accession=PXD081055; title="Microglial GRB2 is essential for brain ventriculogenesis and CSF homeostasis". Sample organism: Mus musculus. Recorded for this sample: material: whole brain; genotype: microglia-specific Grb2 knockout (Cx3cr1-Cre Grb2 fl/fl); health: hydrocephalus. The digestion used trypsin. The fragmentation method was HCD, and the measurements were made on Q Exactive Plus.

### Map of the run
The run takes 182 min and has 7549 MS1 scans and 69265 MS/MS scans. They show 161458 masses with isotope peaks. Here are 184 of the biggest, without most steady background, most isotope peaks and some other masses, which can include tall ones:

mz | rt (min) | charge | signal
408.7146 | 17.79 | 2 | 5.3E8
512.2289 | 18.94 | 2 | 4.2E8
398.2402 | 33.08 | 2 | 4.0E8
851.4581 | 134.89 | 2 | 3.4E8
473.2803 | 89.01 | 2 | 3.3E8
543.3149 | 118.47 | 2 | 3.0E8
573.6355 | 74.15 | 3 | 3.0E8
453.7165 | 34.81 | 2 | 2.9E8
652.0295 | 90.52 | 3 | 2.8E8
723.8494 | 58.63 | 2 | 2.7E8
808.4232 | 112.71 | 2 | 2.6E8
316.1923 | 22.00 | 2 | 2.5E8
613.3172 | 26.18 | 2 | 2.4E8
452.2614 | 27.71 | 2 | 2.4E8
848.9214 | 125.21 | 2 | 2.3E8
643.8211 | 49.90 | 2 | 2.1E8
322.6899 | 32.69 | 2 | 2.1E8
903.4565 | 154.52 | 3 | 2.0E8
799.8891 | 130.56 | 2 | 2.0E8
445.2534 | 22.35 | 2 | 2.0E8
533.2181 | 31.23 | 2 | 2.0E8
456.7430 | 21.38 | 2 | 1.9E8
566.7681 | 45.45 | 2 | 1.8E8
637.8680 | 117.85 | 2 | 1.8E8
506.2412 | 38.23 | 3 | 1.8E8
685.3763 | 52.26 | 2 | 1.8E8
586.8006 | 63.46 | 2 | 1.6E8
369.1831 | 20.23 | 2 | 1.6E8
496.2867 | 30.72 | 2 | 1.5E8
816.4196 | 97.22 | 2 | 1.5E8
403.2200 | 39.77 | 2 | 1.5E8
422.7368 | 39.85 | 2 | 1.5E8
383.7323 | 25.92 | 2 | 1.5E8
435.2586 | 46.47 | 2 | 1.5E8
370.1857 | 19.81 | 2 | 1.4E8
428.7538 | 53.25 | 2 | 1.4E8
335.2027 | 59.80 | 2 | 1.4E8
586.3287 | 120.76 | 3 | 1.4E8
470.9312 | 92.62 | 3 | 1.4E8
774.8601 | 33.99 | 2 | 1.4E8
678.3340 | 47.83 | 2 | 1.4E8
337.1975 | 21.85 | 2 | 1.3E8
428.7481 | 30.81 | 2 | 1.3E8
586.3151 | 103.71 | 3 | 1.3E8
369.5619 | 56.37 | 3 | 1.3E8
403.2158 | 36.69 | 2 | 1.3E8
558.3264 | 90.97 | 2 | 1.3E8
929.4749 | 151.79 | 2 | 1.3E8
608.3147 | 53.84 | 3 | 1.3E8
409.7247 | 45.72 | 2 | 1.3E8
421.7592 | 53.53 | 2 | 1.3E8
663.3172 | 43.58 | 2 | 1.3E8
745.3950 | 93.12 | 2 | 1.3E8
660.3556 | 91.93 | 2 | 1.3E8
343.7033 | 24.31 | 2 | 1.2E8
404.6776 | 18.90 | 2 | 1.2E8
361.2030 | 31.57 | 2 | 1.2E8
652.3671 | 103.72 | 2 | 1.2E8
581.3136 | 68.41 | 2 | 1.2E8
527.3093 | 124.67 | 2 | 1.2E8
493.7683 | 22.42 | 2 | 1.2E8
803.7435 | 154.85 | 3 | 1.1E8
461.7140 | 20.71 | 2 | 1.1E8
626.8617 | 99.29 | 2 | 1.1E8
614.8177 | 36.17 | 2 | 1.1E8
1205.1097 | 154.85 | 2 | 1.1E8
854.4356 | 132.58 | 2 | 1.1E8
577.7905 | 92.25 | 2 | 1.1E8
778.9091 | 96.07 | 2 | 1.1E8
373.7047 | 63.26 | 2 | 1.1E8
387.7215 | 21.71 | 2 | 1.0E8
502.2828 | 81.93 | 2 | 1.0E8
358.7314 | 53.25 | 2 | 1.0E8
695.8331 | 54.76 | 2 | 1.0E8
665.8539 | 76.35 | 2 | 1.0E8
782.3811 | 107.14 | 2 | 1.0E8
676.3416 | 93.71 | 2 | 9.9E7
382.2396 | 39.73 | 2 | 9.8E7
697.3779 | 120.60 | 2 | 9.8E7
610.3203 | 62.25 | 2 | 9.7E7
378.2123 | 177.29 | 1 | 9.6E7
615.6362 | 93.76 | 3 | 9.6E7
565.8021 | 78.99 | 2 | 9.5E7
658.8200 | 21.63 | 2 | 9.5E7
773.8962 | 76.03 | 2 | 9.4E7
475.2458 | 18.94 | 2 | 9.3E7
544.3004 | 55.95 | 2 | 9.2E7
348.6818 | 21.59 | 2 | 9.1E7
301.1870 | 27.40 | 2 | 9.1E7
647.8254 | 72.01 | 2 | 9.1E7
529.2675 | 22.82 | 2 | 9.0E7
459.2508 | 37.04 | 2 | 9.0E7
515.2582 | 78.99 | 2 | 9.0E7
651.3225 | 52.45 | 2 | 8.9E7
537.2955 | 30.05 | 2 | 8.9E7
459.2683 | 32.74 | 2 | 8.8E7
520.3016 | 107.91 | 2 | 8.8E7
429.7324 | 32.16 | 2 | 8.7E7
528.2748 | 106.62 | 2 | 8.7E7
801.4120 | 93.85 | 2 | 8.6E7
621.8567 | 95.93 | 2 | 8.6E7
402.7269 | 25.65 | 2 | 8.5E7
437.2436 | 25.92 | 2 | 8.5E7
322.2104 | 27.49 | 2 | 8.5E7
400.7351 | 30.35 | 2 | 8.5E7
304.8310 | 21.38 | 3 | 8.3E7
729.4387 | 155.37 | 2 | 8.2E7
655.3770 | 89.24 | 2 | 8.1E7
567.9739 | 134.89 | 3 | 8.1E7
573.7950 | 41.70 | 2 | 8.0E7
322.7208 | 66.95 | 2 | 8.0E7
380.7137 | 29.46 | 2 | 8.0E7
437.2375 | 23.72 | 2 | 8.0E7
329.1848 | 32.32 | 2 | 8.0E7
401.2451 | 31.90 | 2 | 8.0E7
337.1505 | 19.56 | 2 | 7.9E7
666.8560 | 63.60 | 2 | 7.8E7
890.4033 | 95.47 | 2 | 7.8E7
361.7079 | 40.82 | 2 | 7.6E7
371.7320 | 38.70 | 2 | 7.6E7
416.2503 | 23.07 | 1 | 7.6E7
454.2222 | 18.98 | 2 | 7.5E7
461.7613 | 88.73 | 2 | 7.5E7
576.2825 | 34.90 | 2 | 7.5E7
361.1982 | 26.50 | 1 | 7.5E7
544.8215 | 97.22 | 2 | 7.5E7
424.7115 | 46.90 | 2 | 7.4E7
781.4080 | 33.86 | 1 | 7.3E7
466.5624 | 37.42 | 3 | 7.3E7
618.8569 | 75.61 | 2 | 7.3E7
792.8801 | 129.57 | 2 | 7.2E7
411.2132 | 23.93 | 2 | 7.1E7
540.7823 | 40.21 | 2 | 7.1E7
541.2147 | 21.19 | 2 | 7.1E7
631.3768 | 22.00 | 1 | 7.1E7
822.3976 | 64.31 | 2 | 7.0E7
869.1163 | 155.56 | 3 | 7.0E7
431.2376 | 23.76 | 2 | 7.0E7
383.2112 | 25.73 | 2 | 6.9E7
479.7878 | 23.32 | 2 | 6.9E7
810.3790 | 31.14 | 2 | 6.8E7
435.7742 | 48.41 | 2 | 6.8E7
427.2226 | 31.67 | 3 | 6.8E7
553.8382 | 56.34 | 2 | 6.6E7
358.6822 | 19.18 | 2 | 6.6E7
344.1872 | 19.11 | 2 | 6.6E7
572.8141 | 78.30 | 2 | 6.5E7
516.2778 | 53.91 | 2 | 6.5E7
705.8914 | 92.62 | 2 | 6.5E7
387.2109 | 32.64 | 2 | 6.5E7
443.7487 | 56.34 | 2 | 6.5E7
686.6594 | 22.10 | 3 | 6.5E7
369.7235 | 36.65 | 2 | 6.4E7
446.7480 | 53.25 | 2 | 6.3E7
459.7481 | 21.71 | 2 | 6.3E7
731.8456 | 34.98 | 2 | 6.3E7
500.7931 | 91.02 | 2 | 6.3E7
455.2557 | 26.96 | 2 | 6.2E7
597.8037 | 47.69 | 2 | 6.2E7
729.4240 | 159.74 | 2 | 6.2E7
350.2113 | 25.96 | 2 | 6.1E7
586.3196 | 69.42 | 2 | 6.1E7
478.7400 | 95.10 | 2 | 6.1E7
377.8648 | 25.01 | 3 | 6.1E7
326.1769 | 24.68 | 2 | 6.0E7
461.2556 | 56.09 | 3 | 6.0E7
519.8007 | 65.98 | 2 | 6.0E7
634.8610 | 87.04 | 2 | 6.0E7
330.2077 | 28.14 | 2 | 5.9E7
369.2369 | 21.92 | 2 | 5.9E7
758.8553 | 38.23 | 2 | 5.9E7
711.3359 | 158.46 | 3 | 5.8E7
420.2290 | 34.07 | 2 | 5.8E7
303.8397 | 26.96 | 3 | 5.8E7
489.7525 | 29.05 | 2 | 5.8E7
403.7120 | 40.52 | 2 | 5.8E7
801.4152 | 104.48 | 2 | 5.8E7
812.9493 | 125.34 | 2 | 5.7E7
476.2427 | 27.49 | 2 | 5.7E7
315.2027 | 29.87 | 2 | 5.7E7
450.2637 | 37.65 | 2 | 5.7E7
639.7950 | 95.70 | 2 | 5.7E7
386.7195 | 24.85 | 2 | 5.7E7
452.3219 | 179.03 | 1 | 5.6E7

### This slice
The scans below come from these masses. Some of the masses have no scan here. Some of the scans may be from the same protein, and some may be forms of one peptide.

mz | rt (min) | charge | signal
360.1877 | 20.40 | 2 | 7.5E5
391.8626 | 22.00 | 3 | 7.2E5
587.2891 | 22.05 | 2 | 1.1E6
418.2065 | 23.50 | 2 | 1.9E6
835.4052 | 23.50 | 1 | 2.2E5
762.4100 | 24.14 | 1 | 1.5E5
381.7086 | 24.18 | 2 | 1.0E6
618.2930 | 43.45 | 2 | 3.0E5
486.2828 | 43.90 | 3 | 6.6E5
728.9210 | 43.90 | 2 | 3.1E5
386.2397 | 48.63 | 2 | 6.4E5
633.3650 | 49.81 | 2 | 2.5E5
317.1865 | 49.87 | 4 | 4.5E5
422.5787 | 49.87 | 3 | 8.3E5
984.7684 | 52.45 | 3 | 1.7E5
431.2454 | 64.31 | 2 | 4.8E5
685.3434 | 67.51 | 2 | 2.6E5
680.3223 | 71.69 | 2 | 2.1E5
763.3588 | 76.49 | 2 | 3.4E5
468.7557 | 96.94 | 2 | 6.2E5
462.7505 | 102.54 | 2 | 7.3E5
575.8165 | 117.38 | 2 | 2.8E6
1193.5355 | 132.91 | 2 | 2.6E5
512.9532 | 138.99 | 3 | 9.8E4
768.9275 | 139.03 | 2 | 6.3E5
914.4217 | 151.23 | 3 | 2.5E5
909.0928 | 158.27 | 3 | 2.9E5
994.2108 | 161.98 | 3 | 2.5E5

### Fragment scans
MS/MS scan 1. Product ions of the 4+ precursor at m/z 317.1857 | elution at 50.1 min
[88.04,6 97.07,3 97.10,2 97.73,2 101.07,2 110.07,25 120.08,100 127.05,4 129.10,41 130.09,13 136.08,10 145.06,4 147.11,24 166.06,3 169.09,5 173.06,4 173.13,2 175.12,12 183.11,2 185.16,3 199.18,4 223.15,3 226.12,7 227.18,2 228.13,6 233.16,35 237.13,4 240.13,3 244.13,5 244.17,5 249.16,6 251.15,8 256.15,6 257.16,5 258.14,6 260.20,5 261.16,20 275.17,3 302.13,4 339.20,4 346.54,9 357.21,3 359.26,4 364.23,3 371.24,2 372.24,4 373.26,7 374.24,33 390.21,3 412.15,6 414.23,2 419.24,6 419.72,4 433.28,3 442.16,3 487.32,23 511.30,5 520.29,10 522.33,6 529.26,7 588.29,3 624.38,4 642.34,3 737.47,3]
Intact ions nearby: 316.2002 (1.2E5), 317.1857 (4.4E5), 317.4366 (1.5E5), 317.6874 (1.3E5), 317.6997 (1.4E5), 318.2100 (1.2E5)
What each peak is: 147.11 y1 | 275.17 y2 | 374.24 y3 | 256.15 y4^2+ | 624.38 y5 | 737.47 y6 | 433.28 y7^2+ | 346.54 y9^3+ | 529.26 b5 | 642.34 b6 | 129.10 y1-18 | 130.09 y1-17 | 257.16 y2-18 | 357.21 y3-17 | 258.14 a3 | 364.23 internal LIH | 414.23 internal GDKL | 88.04 imm. D | 101.07 imm. Q | 110.07 imm. H
First choice: LDGDKLIHVQK 99%
From: Fatty acid-binding protein, brain (Fabp7, P51880)

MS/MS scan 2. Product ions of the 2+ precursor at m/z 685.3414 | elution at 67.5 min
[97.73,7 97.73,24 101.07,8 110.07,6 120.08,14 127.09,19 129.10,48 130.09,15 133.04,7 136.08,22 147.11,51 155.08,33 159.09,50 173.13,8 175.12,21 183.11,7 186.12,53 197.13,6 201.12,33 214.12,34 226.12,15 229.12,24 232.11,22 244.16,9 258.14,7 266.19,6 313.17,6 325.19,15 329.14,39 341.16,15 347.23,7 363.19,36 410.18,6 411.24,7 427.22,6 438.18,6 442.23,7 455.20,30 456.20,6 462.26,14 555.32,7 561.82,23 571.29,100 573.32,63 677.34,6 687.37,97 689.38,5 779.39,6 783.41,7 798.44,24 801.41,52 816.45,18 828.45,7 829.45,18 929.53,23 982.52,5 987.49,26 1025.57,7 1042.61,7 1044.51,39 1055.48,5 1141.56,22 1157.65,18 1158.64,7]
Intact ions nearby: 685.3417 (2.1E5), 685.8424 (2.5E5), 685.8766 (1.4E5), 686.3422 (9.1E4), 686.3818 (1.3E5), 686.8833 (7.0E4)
What each peak is: 147.11 y1 | 363.19 y3 | 462.26 y4 | 687.37 y6 | 801.41 y7 | 987.49 y8 | 1044.51 y9 | 1141.56 y10 | 571.29 y10^2+ | 229.12 b2 | 129.10 y1-18 | 130.09 y1-17 | 258.14 y2-18 | 201.12 a2 | 127.09 internal PG-28 | 155.08 internal PG | 226.12 internal PQ | 325.19 internal PQV | 341.16 internal PGW | 455.20 internal PGWN | 101.07 imm. Q | 159.09 imm. W
First choice: LDPGWNPQVSEK 99%
From: Acyl-CoA-binding domain-containing protein 6 (Acbd6, Q9D061)
Probably co-isolated: NVDILKDPETVK, charge 2, m/z 685.88; its peaks: 214.12 b2 | 329.14 b3 | 347.23 y3 | 555.32 b5 | 573.32 y5 | 798.44 b7 | 816.45 y7 | 929.53 y8 | 1042.61 y9

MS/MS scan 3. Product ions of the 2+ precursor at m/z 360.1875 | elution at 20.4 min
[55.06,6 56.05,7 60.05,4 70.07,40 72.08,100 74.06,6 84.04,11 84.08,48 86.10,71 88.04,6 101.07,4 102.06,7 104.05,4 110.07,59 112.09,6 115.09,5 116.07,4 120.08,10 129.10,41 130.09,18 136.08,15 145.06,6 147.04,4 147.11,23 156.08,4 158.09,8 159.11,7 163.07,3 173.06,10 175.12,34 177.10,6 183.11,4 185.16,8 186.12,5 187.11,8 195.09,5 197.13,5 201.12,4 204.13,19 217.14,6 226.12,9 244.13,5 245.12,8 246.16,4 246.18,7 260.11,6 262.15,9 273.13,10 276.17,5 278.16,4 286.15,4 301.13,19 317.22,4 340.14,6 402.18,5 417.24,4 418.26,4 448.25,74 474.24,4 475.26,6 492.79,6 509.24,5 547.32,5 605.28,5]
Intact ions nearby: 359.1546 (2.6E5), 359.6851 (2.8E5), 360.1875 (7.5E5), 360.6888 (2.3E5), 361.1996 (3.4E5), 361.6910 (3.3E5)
What each peak is: 175.12 y1 | 262.15 y2 | 448.25 y4 | 547.32 y5 | 173.06 b2 | 158.09 y1-17 | 245.12 y2-17 | 88.04 a1 | 145.06 a2 | 244.13 a3 | 60.05 imm. S | 72.08 imm. V | 112.09 imm. R-17
First choice: DGVSVSR 85%; alternatively none of these 15%
From: Mevalonate kinase (Mvk, Q9R008)

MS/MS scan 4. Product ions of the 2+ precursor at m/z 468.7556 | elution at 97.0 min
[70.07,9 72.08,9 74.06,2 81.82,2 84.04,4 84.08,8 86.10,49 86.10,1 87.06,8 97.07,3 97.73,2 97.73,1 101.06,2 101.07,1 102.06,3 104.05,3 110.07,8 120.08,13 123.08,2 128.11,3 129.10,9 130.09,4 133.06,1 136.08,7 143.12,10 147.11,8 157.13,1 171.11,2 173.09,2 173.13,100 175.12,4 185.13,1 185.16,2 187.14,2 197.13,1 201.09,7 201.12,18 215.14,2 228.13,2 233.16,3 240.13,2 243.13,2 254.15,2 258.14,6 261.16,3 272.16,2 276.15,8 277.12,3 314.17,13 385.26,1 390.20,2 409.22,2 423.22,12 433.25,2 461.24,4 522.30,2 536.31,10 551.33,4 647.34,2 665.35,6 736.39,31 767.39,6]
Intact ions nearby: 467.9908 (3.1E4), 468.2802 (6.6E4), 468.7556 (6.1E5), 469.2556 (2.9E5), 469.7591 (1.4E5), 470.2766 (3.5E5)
What each peak is: 147.11 y1 | 276.15 y2 | 423.22 y3 | 536.31 y4 | 665.35 y5 | 736.39 y6 | 201.12 b2 | 272.16 b3 | 129.10 y1-18 | 130.09 y1-17 | 258.14 y2-18 | 647.34 y5-18 | 254.15 b3-18 | 173.13 a2 | 157.13 internal LA-28 | 173.09 internal AE-28 | 185.13 internal LA | 201.09 internal AE | 215.14 internal EL-28 | 233.16 internal LF-28 | 243.13 internal EL | 261.16 internal LF | 277.12 internal FE | 314.17 internal LAE | 390.20 internal ELF | 461.24 internal AELF | 84.04 imm. E-18 | 84.08 imm. K-17 | 86.10 imm. L/I | 102.06 imm. E | 120.08 imm. F
First choice: SLAELFEK 99%
From: Acyl-CoA-binding domain-containing protein 6 (Acbd6, Q9D061)

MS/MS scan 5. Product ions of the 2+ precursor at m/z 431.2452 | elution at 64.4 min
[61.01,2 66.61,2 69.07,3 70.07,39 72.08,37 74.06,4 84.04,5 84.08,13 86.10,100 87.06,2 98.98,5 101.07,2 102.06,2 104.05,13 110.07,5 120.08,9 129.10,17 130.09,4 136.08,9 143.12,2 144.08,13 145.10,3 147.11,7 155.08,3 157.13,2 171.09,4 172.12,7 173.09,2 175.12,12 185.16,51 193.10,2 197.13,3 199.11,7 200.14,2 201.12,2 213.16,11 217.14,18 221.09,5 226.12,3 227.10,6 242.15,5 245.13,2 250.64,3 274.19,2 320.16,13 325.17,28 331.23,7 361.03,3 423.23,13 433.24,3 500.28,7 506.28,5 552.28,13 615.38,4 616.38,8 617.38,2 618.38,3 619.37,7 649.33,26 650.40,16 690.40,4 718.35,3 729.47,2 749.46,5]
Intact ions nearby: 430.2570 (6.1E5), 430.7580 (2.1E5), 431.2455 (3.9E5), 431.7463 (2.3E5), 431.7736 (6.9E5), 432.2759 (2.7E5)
What each peak is: 175.12 y1 | 423.23 y3 | 552.28 y4 | 649.33 y5 | 325.17 y5^2+ | 213.16 b2 | 185.16 a2 | 199.11 internal PE-28 | 227.10 internal PE | 70.07 imm. P | 72.08 imm. V | 74.06 imm. T | 84.04 imm. E-18 | 86.10 imm. L/I | 102.06 imm. E | 120.08 imm. F
First choice: VLPEFTR 80%; alternatively none of these 20%
From: Spermidine synthase (Srm, Q64674), if the peptide is right

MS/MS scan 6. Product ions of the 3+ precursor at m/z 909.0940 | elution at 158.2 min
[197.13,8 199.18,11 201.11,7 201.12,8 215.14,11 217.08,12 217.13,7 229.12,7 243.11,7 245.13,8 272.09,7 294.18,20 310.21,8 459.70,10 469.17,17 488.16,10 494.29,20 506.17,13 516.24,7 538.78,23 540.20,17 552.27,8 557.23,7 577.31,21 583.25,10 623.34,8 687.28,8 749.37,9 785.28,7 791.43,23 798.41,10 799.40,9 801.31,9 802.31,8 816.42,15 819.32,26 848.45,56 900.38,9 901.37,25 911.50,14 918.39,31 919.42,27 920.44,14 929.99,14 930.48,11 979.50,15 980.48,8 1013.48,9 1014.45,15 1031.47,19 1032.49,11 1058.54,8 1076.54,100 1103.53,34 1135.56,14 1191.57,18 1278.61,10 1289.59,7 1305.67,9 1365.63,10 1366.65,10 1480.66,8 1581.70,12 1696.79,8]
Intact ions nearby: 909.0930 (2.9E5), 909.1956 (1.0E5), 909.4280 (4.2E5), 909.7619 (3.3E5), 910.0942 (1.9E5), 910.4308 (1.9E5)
What each peak is: 294.18 y2 | 494.29 y4 | 623.34 y5 | 791.43 y7 | 848.45 y8 | 979.50 y9 | 1076.54 y10 | 538.78 y10^2+ | 1191.57 y11 | 1278.61 y12 | 1365.63 y13 | 1480.66 y14 | 1581.70 y15 | 243.11 b2 | 557.23 b5 | 819.32 b7 | 918.39 b8 | 1031.47 b9 | 1058.54 y10-18 | 469.17 b4-17 | 540.20 b5-17 | 687.28 b6-17 | 801.31 b7-18 | 802.31 b7-17 | 900.38 b8-18 | 901.37 b8-17 | 1013.48 b9-18 | 1014.45 b9-17 | 197.13 internal IT-18 | 201.12 internal SL | 215.14 internal IT | 217.08 internal TD | 583.25 internal PMGPAE
First choice: QNQDAFDVIITDSSDPMGPAESLFK 99%
From: Spermidine synthase (Srm, Q64674)

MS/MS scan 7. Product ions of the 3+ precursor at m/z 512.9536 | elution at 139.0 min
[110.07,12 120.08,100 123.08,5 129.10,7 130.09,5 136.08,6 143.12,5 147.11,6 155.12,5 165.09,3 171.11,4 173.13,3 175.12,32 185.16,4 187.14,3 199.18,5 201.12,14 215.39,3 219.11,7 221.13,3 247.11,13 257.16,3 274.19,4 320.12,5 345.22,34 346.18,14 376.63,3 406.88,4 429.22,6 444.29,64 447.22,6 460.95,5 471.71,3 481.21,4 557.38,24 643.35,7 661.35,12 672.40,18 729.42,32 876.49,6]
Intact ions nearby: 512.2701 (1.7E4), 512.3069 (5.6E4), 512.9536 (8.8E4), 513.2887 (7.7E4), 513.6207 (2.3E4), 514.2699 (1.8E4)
What each peak is: 175.12 y1 | 274.19 y2 | 345.22 y3 | 444.29 y4 | 557.38 y5 | 672.40 y6 | 729.42 y7 | 876.49 y8 | 247.11 b2 | 346.18 b3 | 447.22 b4 | 661.35 b6 | 257.16 y2-17 | 429.22 b4-18 | 643.35 b6-18 | 219.11 a2 | 143.12 internal VA-28 | 171.11 internal VA | 173.13 internal VT-28 | 201.12 internal VT | 320.12 internal FGD | 120.08 imm. F
First choice: M[Oxidation]VVTLTFGDIVAVR 99%
From: Fatty acid-binding protein, brain (Fabp7, P51880)

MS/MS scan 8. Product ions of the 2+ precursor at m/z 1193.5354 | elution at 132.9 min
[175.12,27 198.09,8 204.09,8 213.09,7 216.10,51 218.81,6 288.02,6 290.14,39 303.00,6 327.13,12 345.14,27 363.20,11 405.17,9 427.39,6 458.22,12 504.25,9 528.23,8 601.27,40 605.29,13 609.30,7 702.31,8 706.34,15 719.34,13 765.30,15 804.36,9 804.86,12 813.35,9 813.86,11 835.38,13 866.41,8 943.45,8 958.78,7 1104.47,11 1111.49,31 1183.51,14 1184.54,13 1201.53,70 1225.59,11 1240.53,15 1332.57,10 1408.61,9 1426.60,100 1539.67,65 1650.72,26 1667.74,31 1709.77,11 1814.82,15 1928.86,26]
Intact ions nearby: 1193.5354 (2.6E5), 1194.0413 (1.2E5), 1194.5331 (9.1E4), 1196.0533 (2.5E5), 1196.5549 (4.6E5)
What each peak is: 175.12 y1 | 290.14 y2 | 405.17 y3 | 605.29 y5 | 706.34 y6 | 835.38 y7 | 1111.49 y9 | 1240.53 y10 | 1426.60 y12 | 1539.67 y13 | 1667.74 y14 | 1814.82 y15 | 1928.86 y16 | 216.10 b2 | 345.14 b3 | 458.22 b4 | 719.34 b6 | 1408.61 y12-18 | 1650.72 y14-17 | 198.09 b2-18 | 327.13 b3-18 | 702.31 b6-17 | 943.45 b8-17 | 1184.54 precursor-18^2+ | 504.25 internal EINF
First choice: NTEINFQLGEEFEETSIDDR 99%
From: Fatty acid-binding protein, brain (Fabp7, P51880)
Probably co-isolated: LGLGIDEDDPTVDDTSAAVTEEMPPLEGDDDTSR, charge 3, m/z 1192.53; its peaks: 363.20 y3 | 765.30 y7 | 1201.53 y11 | 1225.59 b12 | 1332.57 y12

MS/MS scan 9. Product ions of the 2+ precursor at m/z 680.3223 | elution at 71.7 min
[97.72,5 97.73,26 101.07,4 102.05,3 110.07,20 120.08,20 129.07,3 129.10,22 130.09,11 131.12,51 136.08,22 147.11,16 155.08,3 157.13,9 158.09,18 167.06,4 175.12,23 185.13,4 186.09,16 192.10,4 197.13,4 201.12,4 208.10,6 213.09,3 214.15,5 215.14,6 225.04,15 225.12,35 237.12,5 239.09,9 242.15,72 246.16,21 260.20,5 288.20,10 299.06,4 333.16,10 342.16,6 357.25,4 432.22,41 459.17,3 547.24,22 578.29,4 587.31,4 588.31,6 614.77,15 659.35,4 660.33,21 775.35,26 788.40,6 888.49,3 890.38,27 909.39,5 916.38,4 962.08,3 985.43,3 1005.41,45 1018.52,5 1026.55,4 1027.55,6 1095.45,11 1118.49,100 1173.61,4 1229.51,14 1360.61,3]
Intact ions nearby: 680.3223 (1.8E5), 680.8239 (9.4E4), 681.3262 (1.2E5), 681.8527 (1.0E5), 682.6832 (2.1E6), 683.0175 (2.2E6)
What each peak is: 175.12 y1 | 246.16 y2 | 432.22 y4 | 547.24 y5 | 660.33 y6 | 775.35 y7 | 890.38 y8 | 1005.41 y9 | 1118.49 y10 | 242.15 b2 | 158.09 y1-17 | 1229.51 y11-17 | 614.77 y11-18^2+ | 225.12 b2-17 | 214.15 a2 | 459.17 internal LDDD | 101.07 imm. Q | 102.05 imm. E
First choice: LQLDDDIDGEAR 99%
From: Sorting nexin-30 (Snx30, Q8CE50)

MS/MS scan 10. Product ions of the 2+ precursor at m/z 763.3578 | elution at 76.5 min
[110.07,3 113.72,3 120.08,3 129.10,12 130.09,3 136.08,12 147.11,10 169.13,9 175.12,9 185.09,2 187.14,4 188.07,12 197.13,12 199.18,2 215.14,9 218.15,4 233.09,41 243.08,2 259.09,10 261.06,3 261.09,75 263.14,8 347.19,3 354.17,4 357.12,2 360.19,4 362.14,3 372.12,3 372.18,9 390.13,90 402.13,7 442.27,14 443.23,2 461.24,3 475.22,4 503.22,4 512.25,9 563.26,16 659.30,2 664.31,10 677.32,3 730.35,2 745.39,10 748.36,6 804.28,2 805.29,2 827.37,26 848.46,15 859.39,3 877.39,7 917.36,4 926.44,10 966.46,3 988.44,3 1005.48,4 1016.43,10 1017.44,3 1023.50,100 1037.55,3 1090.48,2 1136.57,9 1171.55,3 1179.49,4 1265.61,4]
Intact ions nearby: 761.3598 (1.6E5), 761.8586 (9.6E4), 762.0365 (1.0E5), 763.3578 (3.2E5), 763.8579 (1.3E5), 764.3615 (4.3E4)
What each peak is: 147.11 y1 | 347.19 y3 | 563.26 y5 | 664.31 y6 | 827.37 y7 | 926.44 y8 | 1023.50 y9 | 512.25 y9^2+ | 1136.57 y10 | 1265.61 y11 | 261.09 b2 | 390.13 b3 | 503.22 b4 | 129.10 y1-18 | 130.09 y1-17 | 1005.48 y9-18 | 243.08 b2-18 | 372.12 b3-18 | 233.09 a2 | 362.14 a3 | 475.22 a4 | 169.13 internal PV-28 | 197.13 internal PV | 259.09 internal EE | 263.14 internal VY | 354.17 internal EEL-18 | 360.19 internal PVY | 372.18 internal EEL | 461.24 internal PVYT | 677.32 internal PVYTSE | 136.08 imm. Y
First choice: MEELPVYTSEAEK 99%
From: Cilia- and flagella-associated protein 36 (Cfap36, Q8C6E0)

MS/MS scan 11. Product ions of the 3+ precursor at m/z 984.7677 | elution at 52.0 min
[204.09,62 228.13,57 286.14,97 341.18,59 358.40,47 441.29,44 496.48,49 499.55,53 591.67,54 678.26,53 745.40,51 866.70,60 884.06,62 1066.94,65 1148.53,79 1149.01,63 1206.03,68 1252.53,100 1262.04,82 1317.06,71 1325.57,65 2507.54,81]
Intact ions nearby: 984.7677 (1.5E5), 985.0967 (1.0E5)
What each peak is: none
First choice: not identified

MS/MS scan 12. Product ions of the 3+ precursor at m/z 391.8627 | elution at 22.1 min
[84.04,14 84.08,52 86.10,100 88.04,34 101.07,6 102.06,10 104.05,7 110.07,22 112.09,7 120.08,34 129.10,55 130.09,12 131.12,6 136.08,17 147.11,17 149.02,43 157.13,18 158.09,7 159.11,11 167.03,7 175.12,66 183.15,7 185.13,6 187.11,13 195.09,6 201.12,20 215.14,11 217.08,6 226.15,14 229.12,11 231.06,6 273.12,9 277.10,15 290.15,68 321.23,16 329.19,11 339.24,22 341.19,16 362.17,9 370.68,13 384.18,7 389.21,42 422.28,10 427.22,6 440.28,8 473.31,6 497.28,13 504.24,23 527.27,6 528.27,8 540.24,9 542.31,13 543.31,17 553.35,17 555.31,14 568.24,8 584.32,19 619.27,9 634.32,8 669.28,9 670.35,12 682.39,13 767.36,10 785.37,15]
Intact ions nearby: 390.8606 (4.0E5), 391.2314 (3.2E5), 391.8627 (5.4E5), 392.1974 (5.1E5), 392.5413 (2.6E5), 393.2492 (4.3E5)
What each peak is: 175.12 y1 | 290.15 y2 | 389.21 y3 | 504.24 y4 | 619.27 y5 | 226.15 b2 | 339.24 b3 | 440.28 b4 | 555.31 b5 | 785.37 b7 | 158.09 y1-17 | 273.12 y2-17 | 321.23 b3-18 | 422.28 b4-18 | 767.36 b7-18 | 384.18 b7-18^2+ | 215.14 internal IT | 217.08 internal TD | 231.06 internal DD | 427.22 internal PITD | 84.08 imm. K-17 | 86.10 imm. L/I | 88.04 imm. D | 112.09 imm. R-17
First choice: KPITDDDVDR 99%
From: Coatomer subunit beta (Copb1, Q9JIF7)

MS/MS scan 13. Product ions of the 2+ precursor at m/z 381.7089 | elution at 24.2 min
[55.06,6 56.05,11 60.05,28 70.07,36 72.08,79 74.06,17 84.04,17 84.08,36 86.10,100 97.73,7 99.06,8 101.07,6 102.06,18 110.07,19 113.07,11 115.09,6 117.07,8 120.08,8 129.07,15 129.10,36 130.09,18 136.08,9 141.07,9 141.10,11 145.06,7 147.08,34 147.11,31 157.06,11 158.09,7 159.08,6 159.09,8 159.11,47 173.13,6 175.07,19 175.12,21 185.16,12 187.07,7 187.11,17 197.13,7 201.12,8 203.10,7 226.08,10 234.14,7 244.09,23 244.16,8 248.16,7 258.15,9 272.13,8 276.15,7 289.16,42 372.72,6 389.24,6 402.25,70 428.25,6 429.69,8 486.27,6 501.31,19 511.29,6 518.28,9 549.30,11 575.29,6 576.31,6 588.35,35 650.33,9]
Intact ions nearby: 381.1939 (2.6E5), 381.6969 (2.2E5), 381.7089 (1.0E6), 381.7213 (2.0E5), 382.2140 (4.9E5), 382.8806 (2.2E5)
What each peak is: 175.12 y1 | 289.16 y3 | 402.25 y4 | 501.31 y5 | 588.35 y6 | 175.07 b2 | 158.09 y1-17 | 272.13 y3-17 | 157.06 b2-18 | 244.09 b3-18 | 60.05 a1 | 147.08 a2 | 159.11 internal SV-28 | 187.11 internal SV | 72.08 imm. V | 86.10 imm. L/I
First choice: SSSVLGGR 99%
From: RAS guanyl-releasing protein 2 (Rasgrp2, Q9QUG9)

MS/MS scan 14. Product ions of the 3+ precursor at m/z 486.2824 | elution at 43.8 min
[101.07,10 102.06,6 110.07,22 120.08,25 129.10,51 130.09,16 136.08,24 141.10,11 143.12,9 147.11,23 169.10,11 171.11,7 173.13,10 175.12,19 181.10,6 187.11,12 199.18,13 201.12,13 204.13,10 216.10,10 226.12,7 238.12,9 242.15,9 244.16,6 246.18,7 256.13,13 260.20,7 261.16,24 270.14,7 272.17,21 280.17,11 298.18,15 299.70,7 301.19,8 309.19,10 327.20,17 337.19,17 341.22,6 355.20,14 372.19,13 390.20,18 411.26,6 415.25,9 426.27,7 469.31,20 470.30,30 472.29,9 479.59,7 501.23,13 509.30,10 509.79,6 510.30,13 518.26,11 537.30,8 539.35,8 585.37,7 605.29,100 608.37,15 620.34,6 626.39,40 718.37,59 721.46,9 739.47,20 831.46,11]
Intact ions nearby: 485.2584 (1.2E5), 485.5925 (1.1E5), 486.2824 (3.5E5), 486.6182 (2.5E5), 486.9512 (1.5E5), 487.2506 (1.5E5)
What each peak is: 147.11 y1 | 204.13 y2 | 261.16 y3 | 390.20 y4 | 518.26 y5 | 605.29 y6 | 718.37 y7 | 831.46 y8 | 201.12 b2 | 426.27 b4 | 626.39 b6 | 739.47 b7 | 470.30 b9^2+ | 129.10 y1-18 | 130.09 y1-17 | 187.11 y2-17 | 372.19 y4-18 | 501.23 y5-17 | 509.30 b5-18 | 608.37 b6-18 | 721.46 b7-18 | 173.13 a2 | 216.10 internal SQ | 280.17 internal PTV-18 | 298.18 internal PTV | 309.19 internal TKP-18 | 327.20 internal TKP | 411.26 internal PTVI | 101.07 imm. Q | 102.06 imm. E
First choice: VTKPTVIISQEGGK 99%
From: Fatty acid-binding protein, brain (Fabp7, P51880)

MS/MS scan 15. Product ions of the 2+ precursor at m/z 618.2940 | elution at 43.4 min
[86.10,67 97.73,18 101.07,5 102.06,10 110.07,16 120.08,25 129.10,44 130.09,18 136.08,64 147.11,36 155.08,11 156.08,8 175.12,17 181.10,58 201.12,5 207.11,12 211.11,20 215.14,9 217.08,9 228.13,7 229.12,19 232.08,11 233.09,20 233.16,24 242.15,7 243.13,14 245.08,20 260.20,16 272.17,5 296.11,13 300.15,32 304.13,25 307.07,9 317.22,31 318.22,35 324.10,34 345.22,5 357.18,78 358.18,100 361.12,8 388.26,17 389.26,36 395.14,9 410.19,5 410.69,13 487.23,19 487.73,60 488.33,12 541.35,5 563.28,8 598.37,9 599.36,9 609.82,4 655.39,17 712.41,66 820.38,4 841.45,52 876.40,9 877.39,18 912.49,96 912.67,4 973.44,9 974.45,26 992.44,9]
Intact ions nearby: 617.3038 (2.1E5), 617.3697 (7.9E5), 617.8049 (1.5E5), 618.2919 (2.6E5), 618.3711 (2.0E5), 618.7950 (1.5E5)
What each peak is: 175.12 y1 | 345.22 y3 | 541.35 y5 | 598.37 y6 | 655.39 y7 | 712.41 y8 | 841.45 y9 | 912.49 y10 | 324.10 b2 | 395.14 b3 | 296.11 a2 | 361.12 internal C[Carbamidomethyl]AE | 86.10 imm. L/I | 102.06 imm. E | 136.08 imm. Y
First choice: YC[Carbamidomethyl]AEGGGPVLGR 99%
From: Voltage-dependent L-type calcium channel subunit beta-1 (Cacnb1, Q8R3Z5)

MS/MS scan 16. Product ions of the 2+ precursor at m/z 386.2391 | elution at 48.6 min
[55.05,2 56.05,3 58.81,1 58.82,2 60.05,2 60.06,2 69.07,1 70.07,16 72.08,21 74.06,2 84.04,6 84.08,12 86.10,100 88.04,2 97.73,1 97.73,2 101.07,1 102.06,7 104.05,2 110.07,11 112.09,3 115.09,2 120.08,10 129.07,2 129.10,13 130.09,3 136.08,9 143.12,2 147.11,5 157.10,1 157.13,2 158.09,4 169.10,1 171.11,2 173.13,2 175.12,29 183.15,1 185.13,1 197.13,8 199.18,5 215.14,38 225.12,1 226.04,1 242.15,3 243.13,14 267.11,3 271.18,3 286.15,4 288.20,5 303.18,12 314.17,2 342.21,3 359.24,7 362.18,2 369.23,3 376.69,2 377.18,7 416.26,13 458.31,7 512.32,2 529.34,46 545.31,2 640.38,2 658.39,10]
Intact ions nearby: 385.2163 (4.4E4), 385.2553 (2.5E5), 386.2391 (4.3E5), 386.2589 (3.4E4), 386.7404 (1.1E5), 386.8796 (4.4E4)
What each peak is: 175.12 y1 | 288.20 y2 | 359.24 y3 | 458.31 y4 | 529.34 y5 | 658.39 y6 | 243.13 b2 | 314.17 b3 | 158.09 y1-17 | 271.18 y2-17 | 342.21 y3-17 | 512.32 y5-17 | 640.38 y6-18 | 225.12 b2-18 | 215.14 a2 | 143.12 internal AV-28 | 157.13 internal AL-28 | 171.11 internal AV | 185.13 internal AL | 242.15 internal AVA | 72.08 imm. V | 84.04 imm. E-18 | 86.10 imm. L/I | 102.06 imm. E | 112.09 imm. R-17
First choice: LEAVALR 99%
From: Sorting nexin-30 (Snx30, Q8CE50)

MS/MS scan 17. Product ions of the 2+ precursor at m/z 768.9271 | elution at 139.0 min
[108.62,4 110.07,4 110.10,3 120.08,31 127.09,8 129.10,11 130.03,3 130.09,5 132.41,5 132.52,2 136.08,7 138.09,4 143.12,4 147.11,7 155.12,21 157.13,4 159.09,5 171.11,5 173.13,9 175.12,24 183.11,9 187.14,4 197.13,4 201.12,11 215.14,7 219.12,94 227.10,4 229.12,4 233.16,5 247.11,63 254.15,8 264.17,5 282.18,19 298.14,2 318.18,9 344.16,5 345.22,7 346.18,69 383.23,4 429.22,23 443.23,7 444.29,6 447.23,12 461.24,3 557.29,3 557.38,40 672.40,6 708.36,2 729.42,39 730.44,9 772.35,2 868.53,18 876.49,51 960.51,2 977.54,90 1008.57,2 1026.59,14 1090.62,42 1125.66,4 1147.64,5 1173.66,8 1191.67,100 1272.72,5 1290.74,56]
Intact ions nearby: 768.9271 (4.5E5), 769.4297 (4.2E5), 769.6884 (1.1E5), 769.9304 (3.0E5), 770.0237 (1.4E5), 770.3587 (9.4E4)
Same neutral mass as scan 7, at another charge and at about the same time. Shared peaks include scan 7's b4, y1, y3, y4, y5, y6, y7 and y8.
What each peak is: 175.12 y1 | 345.22 y3 | 444.29 y4 | 557.38 y5 | 672.40 y6 | 729.42 y7 | 876.49 y8 | 977.54 y9 | 1090.62 y10 | 1191.67 y11 | 1290.74 y12 | 247.11 b2 | 346.18 b3 | 447.23 b4 | 960.51 y9-17 | 1173.66 y11-18 | 1272.72 y12-18 | 183.11 b2-64 | 282.18 b3-64 | 383.23 b4-64 | 429.22 b4-18 | 219.12 a2 | 318.18 a3 | 143.12 internal VA-28 | 171.11 internal VA | 173.13 internal VT-28 | 187.14 internal TL-28 | 197.13 internal TL-18 | 201.12 internal VT | 215.14 internal TL | 229.12 internal DI | 120.08 imm. F
First choice: M[Oxidation]VVTLTFGDIVAVR 99%
From: Fatty acid-binding protein, brain (Fabp7, P51880)

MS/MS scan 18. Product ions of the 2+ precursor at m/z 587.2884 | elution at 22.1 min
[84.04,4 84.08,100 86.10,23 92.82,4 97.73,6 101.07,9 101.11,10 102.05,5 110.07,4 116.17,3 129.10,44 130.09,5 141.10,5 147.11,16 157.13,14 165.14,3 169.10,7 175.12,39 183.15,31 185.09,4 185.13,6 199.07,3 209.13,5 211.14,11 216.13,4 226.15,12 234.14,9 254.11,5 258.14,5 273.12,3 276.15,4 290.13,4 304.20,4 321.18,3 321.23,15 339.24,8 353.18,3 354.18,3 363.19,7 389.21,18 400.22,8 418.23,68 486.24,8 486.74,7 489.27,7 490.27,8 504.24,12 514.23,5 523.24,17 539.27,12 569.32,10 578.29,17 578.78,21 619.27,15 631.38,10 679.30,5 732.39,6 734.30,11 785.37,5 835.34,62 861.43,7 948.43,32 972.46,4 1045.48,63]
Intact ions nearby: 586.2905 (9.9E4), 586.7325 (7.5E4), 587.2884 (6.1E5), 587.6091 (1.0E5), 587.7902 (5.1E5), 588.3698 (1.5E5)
The same neutral mass as scan 12, at another charge and at about the same time. The peaks in common include scan 12's b2, b3, b7, y1, y3, y4 and y5.
What each peak is: 175.12 y1 | 389.21 y3 | 504.24 y4 | 619.27 y5 | 734.30 y6 | 835.34 y7 | 948.43 y8 | 1045.48 y9 | 523.24 y9^2+ | 226.15 b2 | 339.24 b3 | 785.37 b7 | 273.12 y2-17 | 514.23 y9-18^2+ | 209.13 b2-17 | 321.23 b3-18 | 101.11 a1 | 578.29 precursor-18^2+ | 183.15 internal PI-28 | 211.14 internal PI | 84.08 imm. K-17 | 86.10 imm. L/I | 578.78 precursor-18^2+ isotope
First choice: KPITDDDVDR 99%
From: Coatomer subunit beta (Copb1, Q9JIF7)

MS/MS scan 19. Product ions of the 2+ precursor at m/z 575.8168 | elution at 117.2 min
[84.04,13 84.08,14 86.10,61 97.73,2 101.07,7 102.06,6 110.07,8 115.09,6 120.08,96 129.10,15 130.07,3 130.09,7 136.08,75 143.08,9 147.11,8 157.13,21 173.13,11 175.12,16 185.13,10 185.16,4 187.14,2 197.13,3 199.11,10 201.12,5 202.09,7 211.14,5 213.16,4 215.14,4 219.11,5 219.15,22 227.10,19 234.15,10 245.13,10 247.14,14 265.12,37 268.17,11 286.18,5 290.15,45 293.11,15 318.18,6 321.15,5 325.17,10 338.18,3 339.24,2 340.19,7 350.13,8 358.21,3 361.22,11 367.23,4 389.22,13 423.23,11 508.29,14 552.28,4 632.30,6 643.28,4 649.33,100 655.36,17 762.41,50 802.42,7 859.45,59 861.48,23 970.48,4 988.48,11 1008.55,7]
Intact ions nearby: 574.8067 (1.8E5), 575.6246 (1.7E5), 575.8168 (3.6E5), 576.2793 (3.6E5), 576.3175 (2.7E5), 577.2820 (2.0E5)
What each peak is: 175.12 y1 | 423.23 y3 | 552.28 y4 | 649.33 y5 | 325.17 y5^2+ | 762.41 y6 | 861.48 y7 | 1008.55 y8 | 143.08 b2 | 290.15 b3 | 389.22 b4 | 632.30 y5-17 | 115.09 a2 | 361.22 a4 | 185.16 internal VL-28 | 199.11 internal PE-28 | 211.14 internal LP | 213.16 internal VL | 219.11 internal AF | 219.15 internal FV-28 | 227.10 internal PE | 247.14 internal FV | 318.18 internal AFV | 340.19 internal LPE | 84.04 imm. E-18 | 86.10 imm. L/I | 102.06 imm. E | 120.08 imm. F
First choice: AAFVLPEFTR 99%
From: Spermidine synthase (Srm, Q64674)
Probably co-isolated: YEGFFGLYR, charge 2, m/z 576.28; its peaks: 293.11 b2 | 338.18 y2 | 350.13 b3 | 508.29 y4 | 655.36 y5 | 859.45 y7 | 988.48 y8

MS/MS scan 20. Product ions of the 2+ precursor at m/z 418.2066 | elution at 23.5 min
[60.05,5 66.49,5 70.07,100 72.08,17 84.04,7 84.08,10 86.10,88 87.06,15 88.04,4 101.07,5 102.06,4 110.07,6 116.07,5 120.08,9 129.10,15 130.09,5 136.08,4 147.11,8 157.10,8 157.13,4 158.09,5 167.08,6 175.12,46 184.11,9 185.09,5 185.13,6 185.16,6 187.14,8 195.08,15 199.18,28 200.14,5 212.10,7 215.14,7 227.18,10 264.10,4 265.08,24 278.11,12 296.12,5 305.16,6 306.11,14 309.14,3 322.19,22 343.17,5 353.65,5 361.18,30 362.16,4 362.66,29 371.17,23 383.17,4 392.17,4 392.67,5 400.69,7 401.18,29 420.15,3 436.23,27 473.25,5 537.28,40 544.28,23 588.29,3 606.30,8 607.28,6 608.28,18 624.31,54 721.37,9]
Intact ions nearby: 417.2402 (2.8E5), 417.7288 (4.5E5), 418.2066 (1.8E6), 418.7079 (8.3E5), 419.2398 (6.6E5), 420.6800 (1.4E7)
What each peak is: 175.12 y1 | 322.19 y2 | 436.23 y3 | 537.28 y4 | 624.31 y5 | 361.18 y6^2+ | 212.10 b2 | 158.09 y1-17 | 305.16 y2-17 | 606.30 y5-18 | 607.28 y5-17 | 195.08 b2-17 | 87.06 a1 | 184.11 a2 | 157.10 internal PS-28 | 167.08 internal PS-18 | 185.09 internal PS | 60.05 imm. S | 70.07 imm. P | 120.08 imm. F
First choice: NPSTNFR 99%
From: Spermidine synthase (Srm, Q64674)

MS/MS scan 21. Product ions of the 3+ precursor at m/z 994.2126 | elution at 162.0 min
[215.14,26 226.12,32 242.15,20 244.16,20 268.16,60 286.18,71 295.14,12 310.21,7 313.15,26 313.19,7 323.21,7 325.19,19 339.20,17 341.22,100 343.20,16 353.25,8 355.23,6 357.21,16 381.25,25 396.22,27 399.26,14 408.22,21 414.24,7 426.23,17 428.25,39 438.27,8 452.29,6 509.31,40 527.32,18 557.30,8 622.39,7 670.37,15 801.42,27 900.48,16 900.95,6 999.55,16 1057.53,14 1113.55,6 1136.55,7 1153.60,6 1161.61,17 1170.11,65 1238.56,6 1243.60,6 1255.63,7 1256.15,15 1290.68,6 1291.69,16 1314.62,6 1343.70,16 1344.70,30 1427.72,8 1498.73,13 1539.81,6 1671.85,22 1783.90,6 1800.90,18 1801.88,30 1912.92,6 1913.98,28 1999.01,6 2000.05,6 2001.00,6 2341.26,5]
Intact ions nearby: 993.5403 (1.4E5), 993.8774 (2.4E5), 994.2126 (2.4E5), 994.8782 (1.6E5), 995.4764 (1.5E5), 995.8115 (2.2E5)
What each peak is: 244.16 y2 | 341.22 y3 | 428.25 y4 | 557.30 y5 | 670.37 y6 | 801.42 y7 | 900.48 y8 | 999.55 y9 | 1343.70 y12 | 2341.26 y21 | 1256.15 y23^2+ | 1291.69 y24^2+ | 286.18 b3 | 399.26 b4 | 527.32 b6 | 323.21 y3-18 | 268.16 b3-18 | 381.25 b4-18 | 452.29 b5-18 | 509.31 b6-18 | 622.39 b7-18 | 215.14 internal IT | 226.12 internal PQ | 242.15 internal QI | 295.14 internal PQS-18 | 313.15 internal PQS | 339.20 internal IPQ | 343.20 internal TIAG | 355.23 internal IAGI | 396.22 internal GIPQ | 426.23 internal IPQS
First choice: AITIAGIPQSIIECVKQICVVMLESPPK 99%
From: Poly(rC)-binding protein 2 (Pcbp2, Q61990)

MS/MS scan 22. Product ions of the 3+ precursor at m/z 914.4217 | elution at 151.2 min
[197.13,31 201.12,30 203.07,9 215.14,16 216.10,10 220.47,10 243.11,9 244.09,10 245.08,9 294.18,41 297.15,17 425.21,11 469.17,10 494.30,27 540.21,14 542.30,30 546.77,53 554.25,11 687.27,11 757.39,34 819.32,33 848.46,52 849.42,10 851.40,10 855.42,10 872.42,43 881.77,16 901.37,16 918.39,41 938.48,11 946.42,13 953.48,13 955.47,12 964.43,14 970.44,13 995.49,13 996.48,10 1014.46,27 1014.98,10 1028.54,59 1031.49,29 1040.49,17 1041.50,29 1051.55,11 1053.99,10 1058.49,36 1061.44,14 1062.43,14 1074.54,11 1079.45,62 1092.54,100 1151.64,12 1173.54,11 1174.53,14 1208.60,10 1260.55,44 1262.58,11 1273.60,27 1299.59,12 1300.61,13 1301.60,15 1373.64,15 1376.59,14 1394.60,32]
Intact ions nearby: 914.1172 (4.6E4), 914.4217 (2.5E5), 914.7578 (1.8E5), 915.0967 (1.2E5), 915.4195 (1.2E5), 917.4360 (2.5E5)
Compared with scan 6, the neutral mass is about 15.98 Da heavier. Recurring here: that scan's b2, b7, b8, b9, y2, y4 and y8. Moved by the same mass, divided by the ion's charge: that scan's y9 to 995.49, y10 to 1092.54, y10^2+ to 546.77.
What each peak is: 294.18 y2 | 494.30 y4 | 848.46 y8 | 995.49 y9 | 1092.54 y10 | 546.77 y10^2+ | 243.11 b2 | 819.32 b7 | 918.39 b8 | 1031.49 b9 | 1028.54 y10-64 | 1074.54 y10-18 | 953.48 y18-17^2+ | 469.17 b4-17 | 540.21 b5-17 | 687.27 b6-17 | 901.37 b8-17 | 1014.46 b9-17
First choice: QNQDAFDVIITDSSDPM[Oxidation]GPAESLFK 90%
From: Spermidine synthase (Srm, Q64674)

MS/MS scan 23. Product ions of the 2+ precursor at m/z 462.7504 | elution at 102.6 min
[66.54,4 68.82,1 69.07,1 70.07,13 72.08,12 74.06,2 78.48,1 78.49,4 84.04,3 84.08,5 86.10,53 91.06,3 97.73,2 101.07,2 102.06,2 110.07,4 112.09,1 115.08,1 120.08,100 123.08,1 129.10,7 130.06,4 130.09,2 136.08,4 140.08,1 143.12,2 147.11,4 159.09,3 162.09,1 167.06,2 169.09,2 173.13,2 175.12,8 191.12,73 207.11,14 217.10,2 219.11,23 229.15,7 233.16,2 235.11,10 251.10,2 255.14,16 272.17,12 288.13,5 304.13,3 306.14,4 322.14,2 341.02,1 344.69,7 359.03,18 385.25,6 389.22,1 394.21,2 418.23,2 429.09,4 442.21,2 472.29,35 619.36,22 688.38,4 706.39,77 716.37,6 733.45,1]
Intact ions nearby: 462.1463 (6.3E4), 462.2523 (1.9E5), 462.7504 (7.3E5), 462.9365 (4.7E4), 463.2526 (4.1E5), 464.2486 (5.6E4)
What each peak is: 175.12 y1 | 272.17 y2 | 385.25 y3 | 472.29 y4 | 619.36 y5 | 706.39 y6 | 219.11 b2 | 306.14 b3 | 255.14 y2-17 | 688.38 y6-18 | 344.69 y6-18^2+ | 418.23 y7-18^2+ | 288.13 b3-18 | 191.12 a2 | 207.11 internal FS-28 | 217.10 internal FS-18 | 235.11 internal FS | 304.13 internal SFS-18 | 322.14 internal SFS | 70.07 imm. P | 86.10 imm. L/I | 112.09 imm. R-17 | 120.08 imm. F
First choice: AFSFSLPR 99%
From: RAS guanyl-releasing protein 2 (Rasgrp2, Q9QUG9)

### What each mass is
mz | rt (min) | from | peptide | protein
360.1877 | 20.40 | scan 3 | DGVSVSR | Mvk
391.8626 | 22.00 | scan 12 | KPITDDDVDR | Copb1
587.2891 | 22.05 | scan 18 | KPITDDDVDR | Copb1
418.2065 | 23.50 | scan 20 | NPSTNFR | Srm
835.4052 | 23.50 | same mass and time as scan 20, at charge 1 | NPSTNFR | Srm
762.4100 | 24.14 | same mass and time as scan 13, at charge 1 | SSSVLGGR | Rasgrp2
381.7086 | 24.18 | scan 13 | SSSVLGGR | Rasgrp2
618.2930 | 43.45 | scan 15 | YC[Carbamidomethyl]AEGGGPVLGR | Cacnb1
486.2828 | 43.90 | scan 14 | VTKPTVIISQEGGK | Fabp7
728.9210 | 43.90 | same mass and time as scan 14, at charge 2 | VTKPTVIISQEGGK | Fabp7
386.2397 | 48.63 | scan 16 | LEAVALR | Snx30
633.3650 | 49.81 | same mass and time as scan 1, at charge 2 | LDGDKLIHVQK | Fabp7
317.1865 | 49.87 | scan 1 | LDGDKLIHVQK | Fabp7
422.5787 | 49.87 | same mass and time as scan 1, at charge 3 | LDGDKLIHVQK | Fabp7
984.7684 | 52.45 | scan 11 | unknown | -
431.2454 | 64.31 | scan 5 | VLPEFTR (uncertain) | Srm, if the peptide is right
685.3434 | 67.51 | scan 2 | LDPGWNPQVSEK | Acbd6
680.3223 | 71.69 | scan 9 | LQLDDDIDGEAR | Snx30
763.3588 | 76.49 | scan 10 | MEELPVYTSEAEK | Cfap36
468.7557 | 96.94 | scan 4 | SLAELFEK | Acbd6
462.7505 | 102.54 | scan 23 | AFSFSLPR | Rasgrp2
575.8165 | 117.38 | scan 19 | AAFVLPEFTR | Srm
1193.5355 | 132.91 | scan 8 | NTEINFQLGEEFEETSIDDR | Fabp7
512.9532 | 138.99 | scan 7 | M[Oxidation]VVTLTFGDIVAVR | Fabp7
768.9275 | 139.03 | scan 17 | M[Oxidation]VVTLTFGDIVAVR | Fabp7
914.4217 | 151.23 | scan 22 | QNQDAFDVIITDSSDPM[Oxidation]GPAESLFK | Srm
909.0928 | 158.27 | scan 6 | QNQDAFDVIITDSSDPMGPAESLFK | Srm
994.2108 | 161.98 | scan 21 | AITIAGIPQSIIECVKQICVVMLESPPK | Pcbp2

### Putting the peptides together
- Scans 1, 7, 8, 14 and 17: 4 peptides of Fatty acid-binding protein, brain (Fabp7, P51880). These scans cover residues 36-49, 60-79, 87-97 and 114-127 of its 132 residues.
- Scans 2 and 4: 2 peptides of Acyl-CoA-binding domain-containing protein 6 (Acbd6, Q9D061). These scans cover residues 41-48 and 121-132 of its 282 residues.
- Scans 6, 19, 20 and 22: 3 peptides of Spermidine synthase (Srm, Q64674). These scans cover residues 162-186, 254-260 and 286-295 of its 302 residues. Scan 5 may belong here too.
- Scans 9 and 16: 2 peptides of Sorting nexin-30 (Snx30, Q8CE50). These scans cover residues 78-89 and 355-361 of its 437 residues.
- Scans 13 and 23: 2 peptides of RAS guanyl-releasing protein 2 (Rasgrp2, Q9QUG9). These scans cover residues 487-494 and 573-580 of its 608 residues.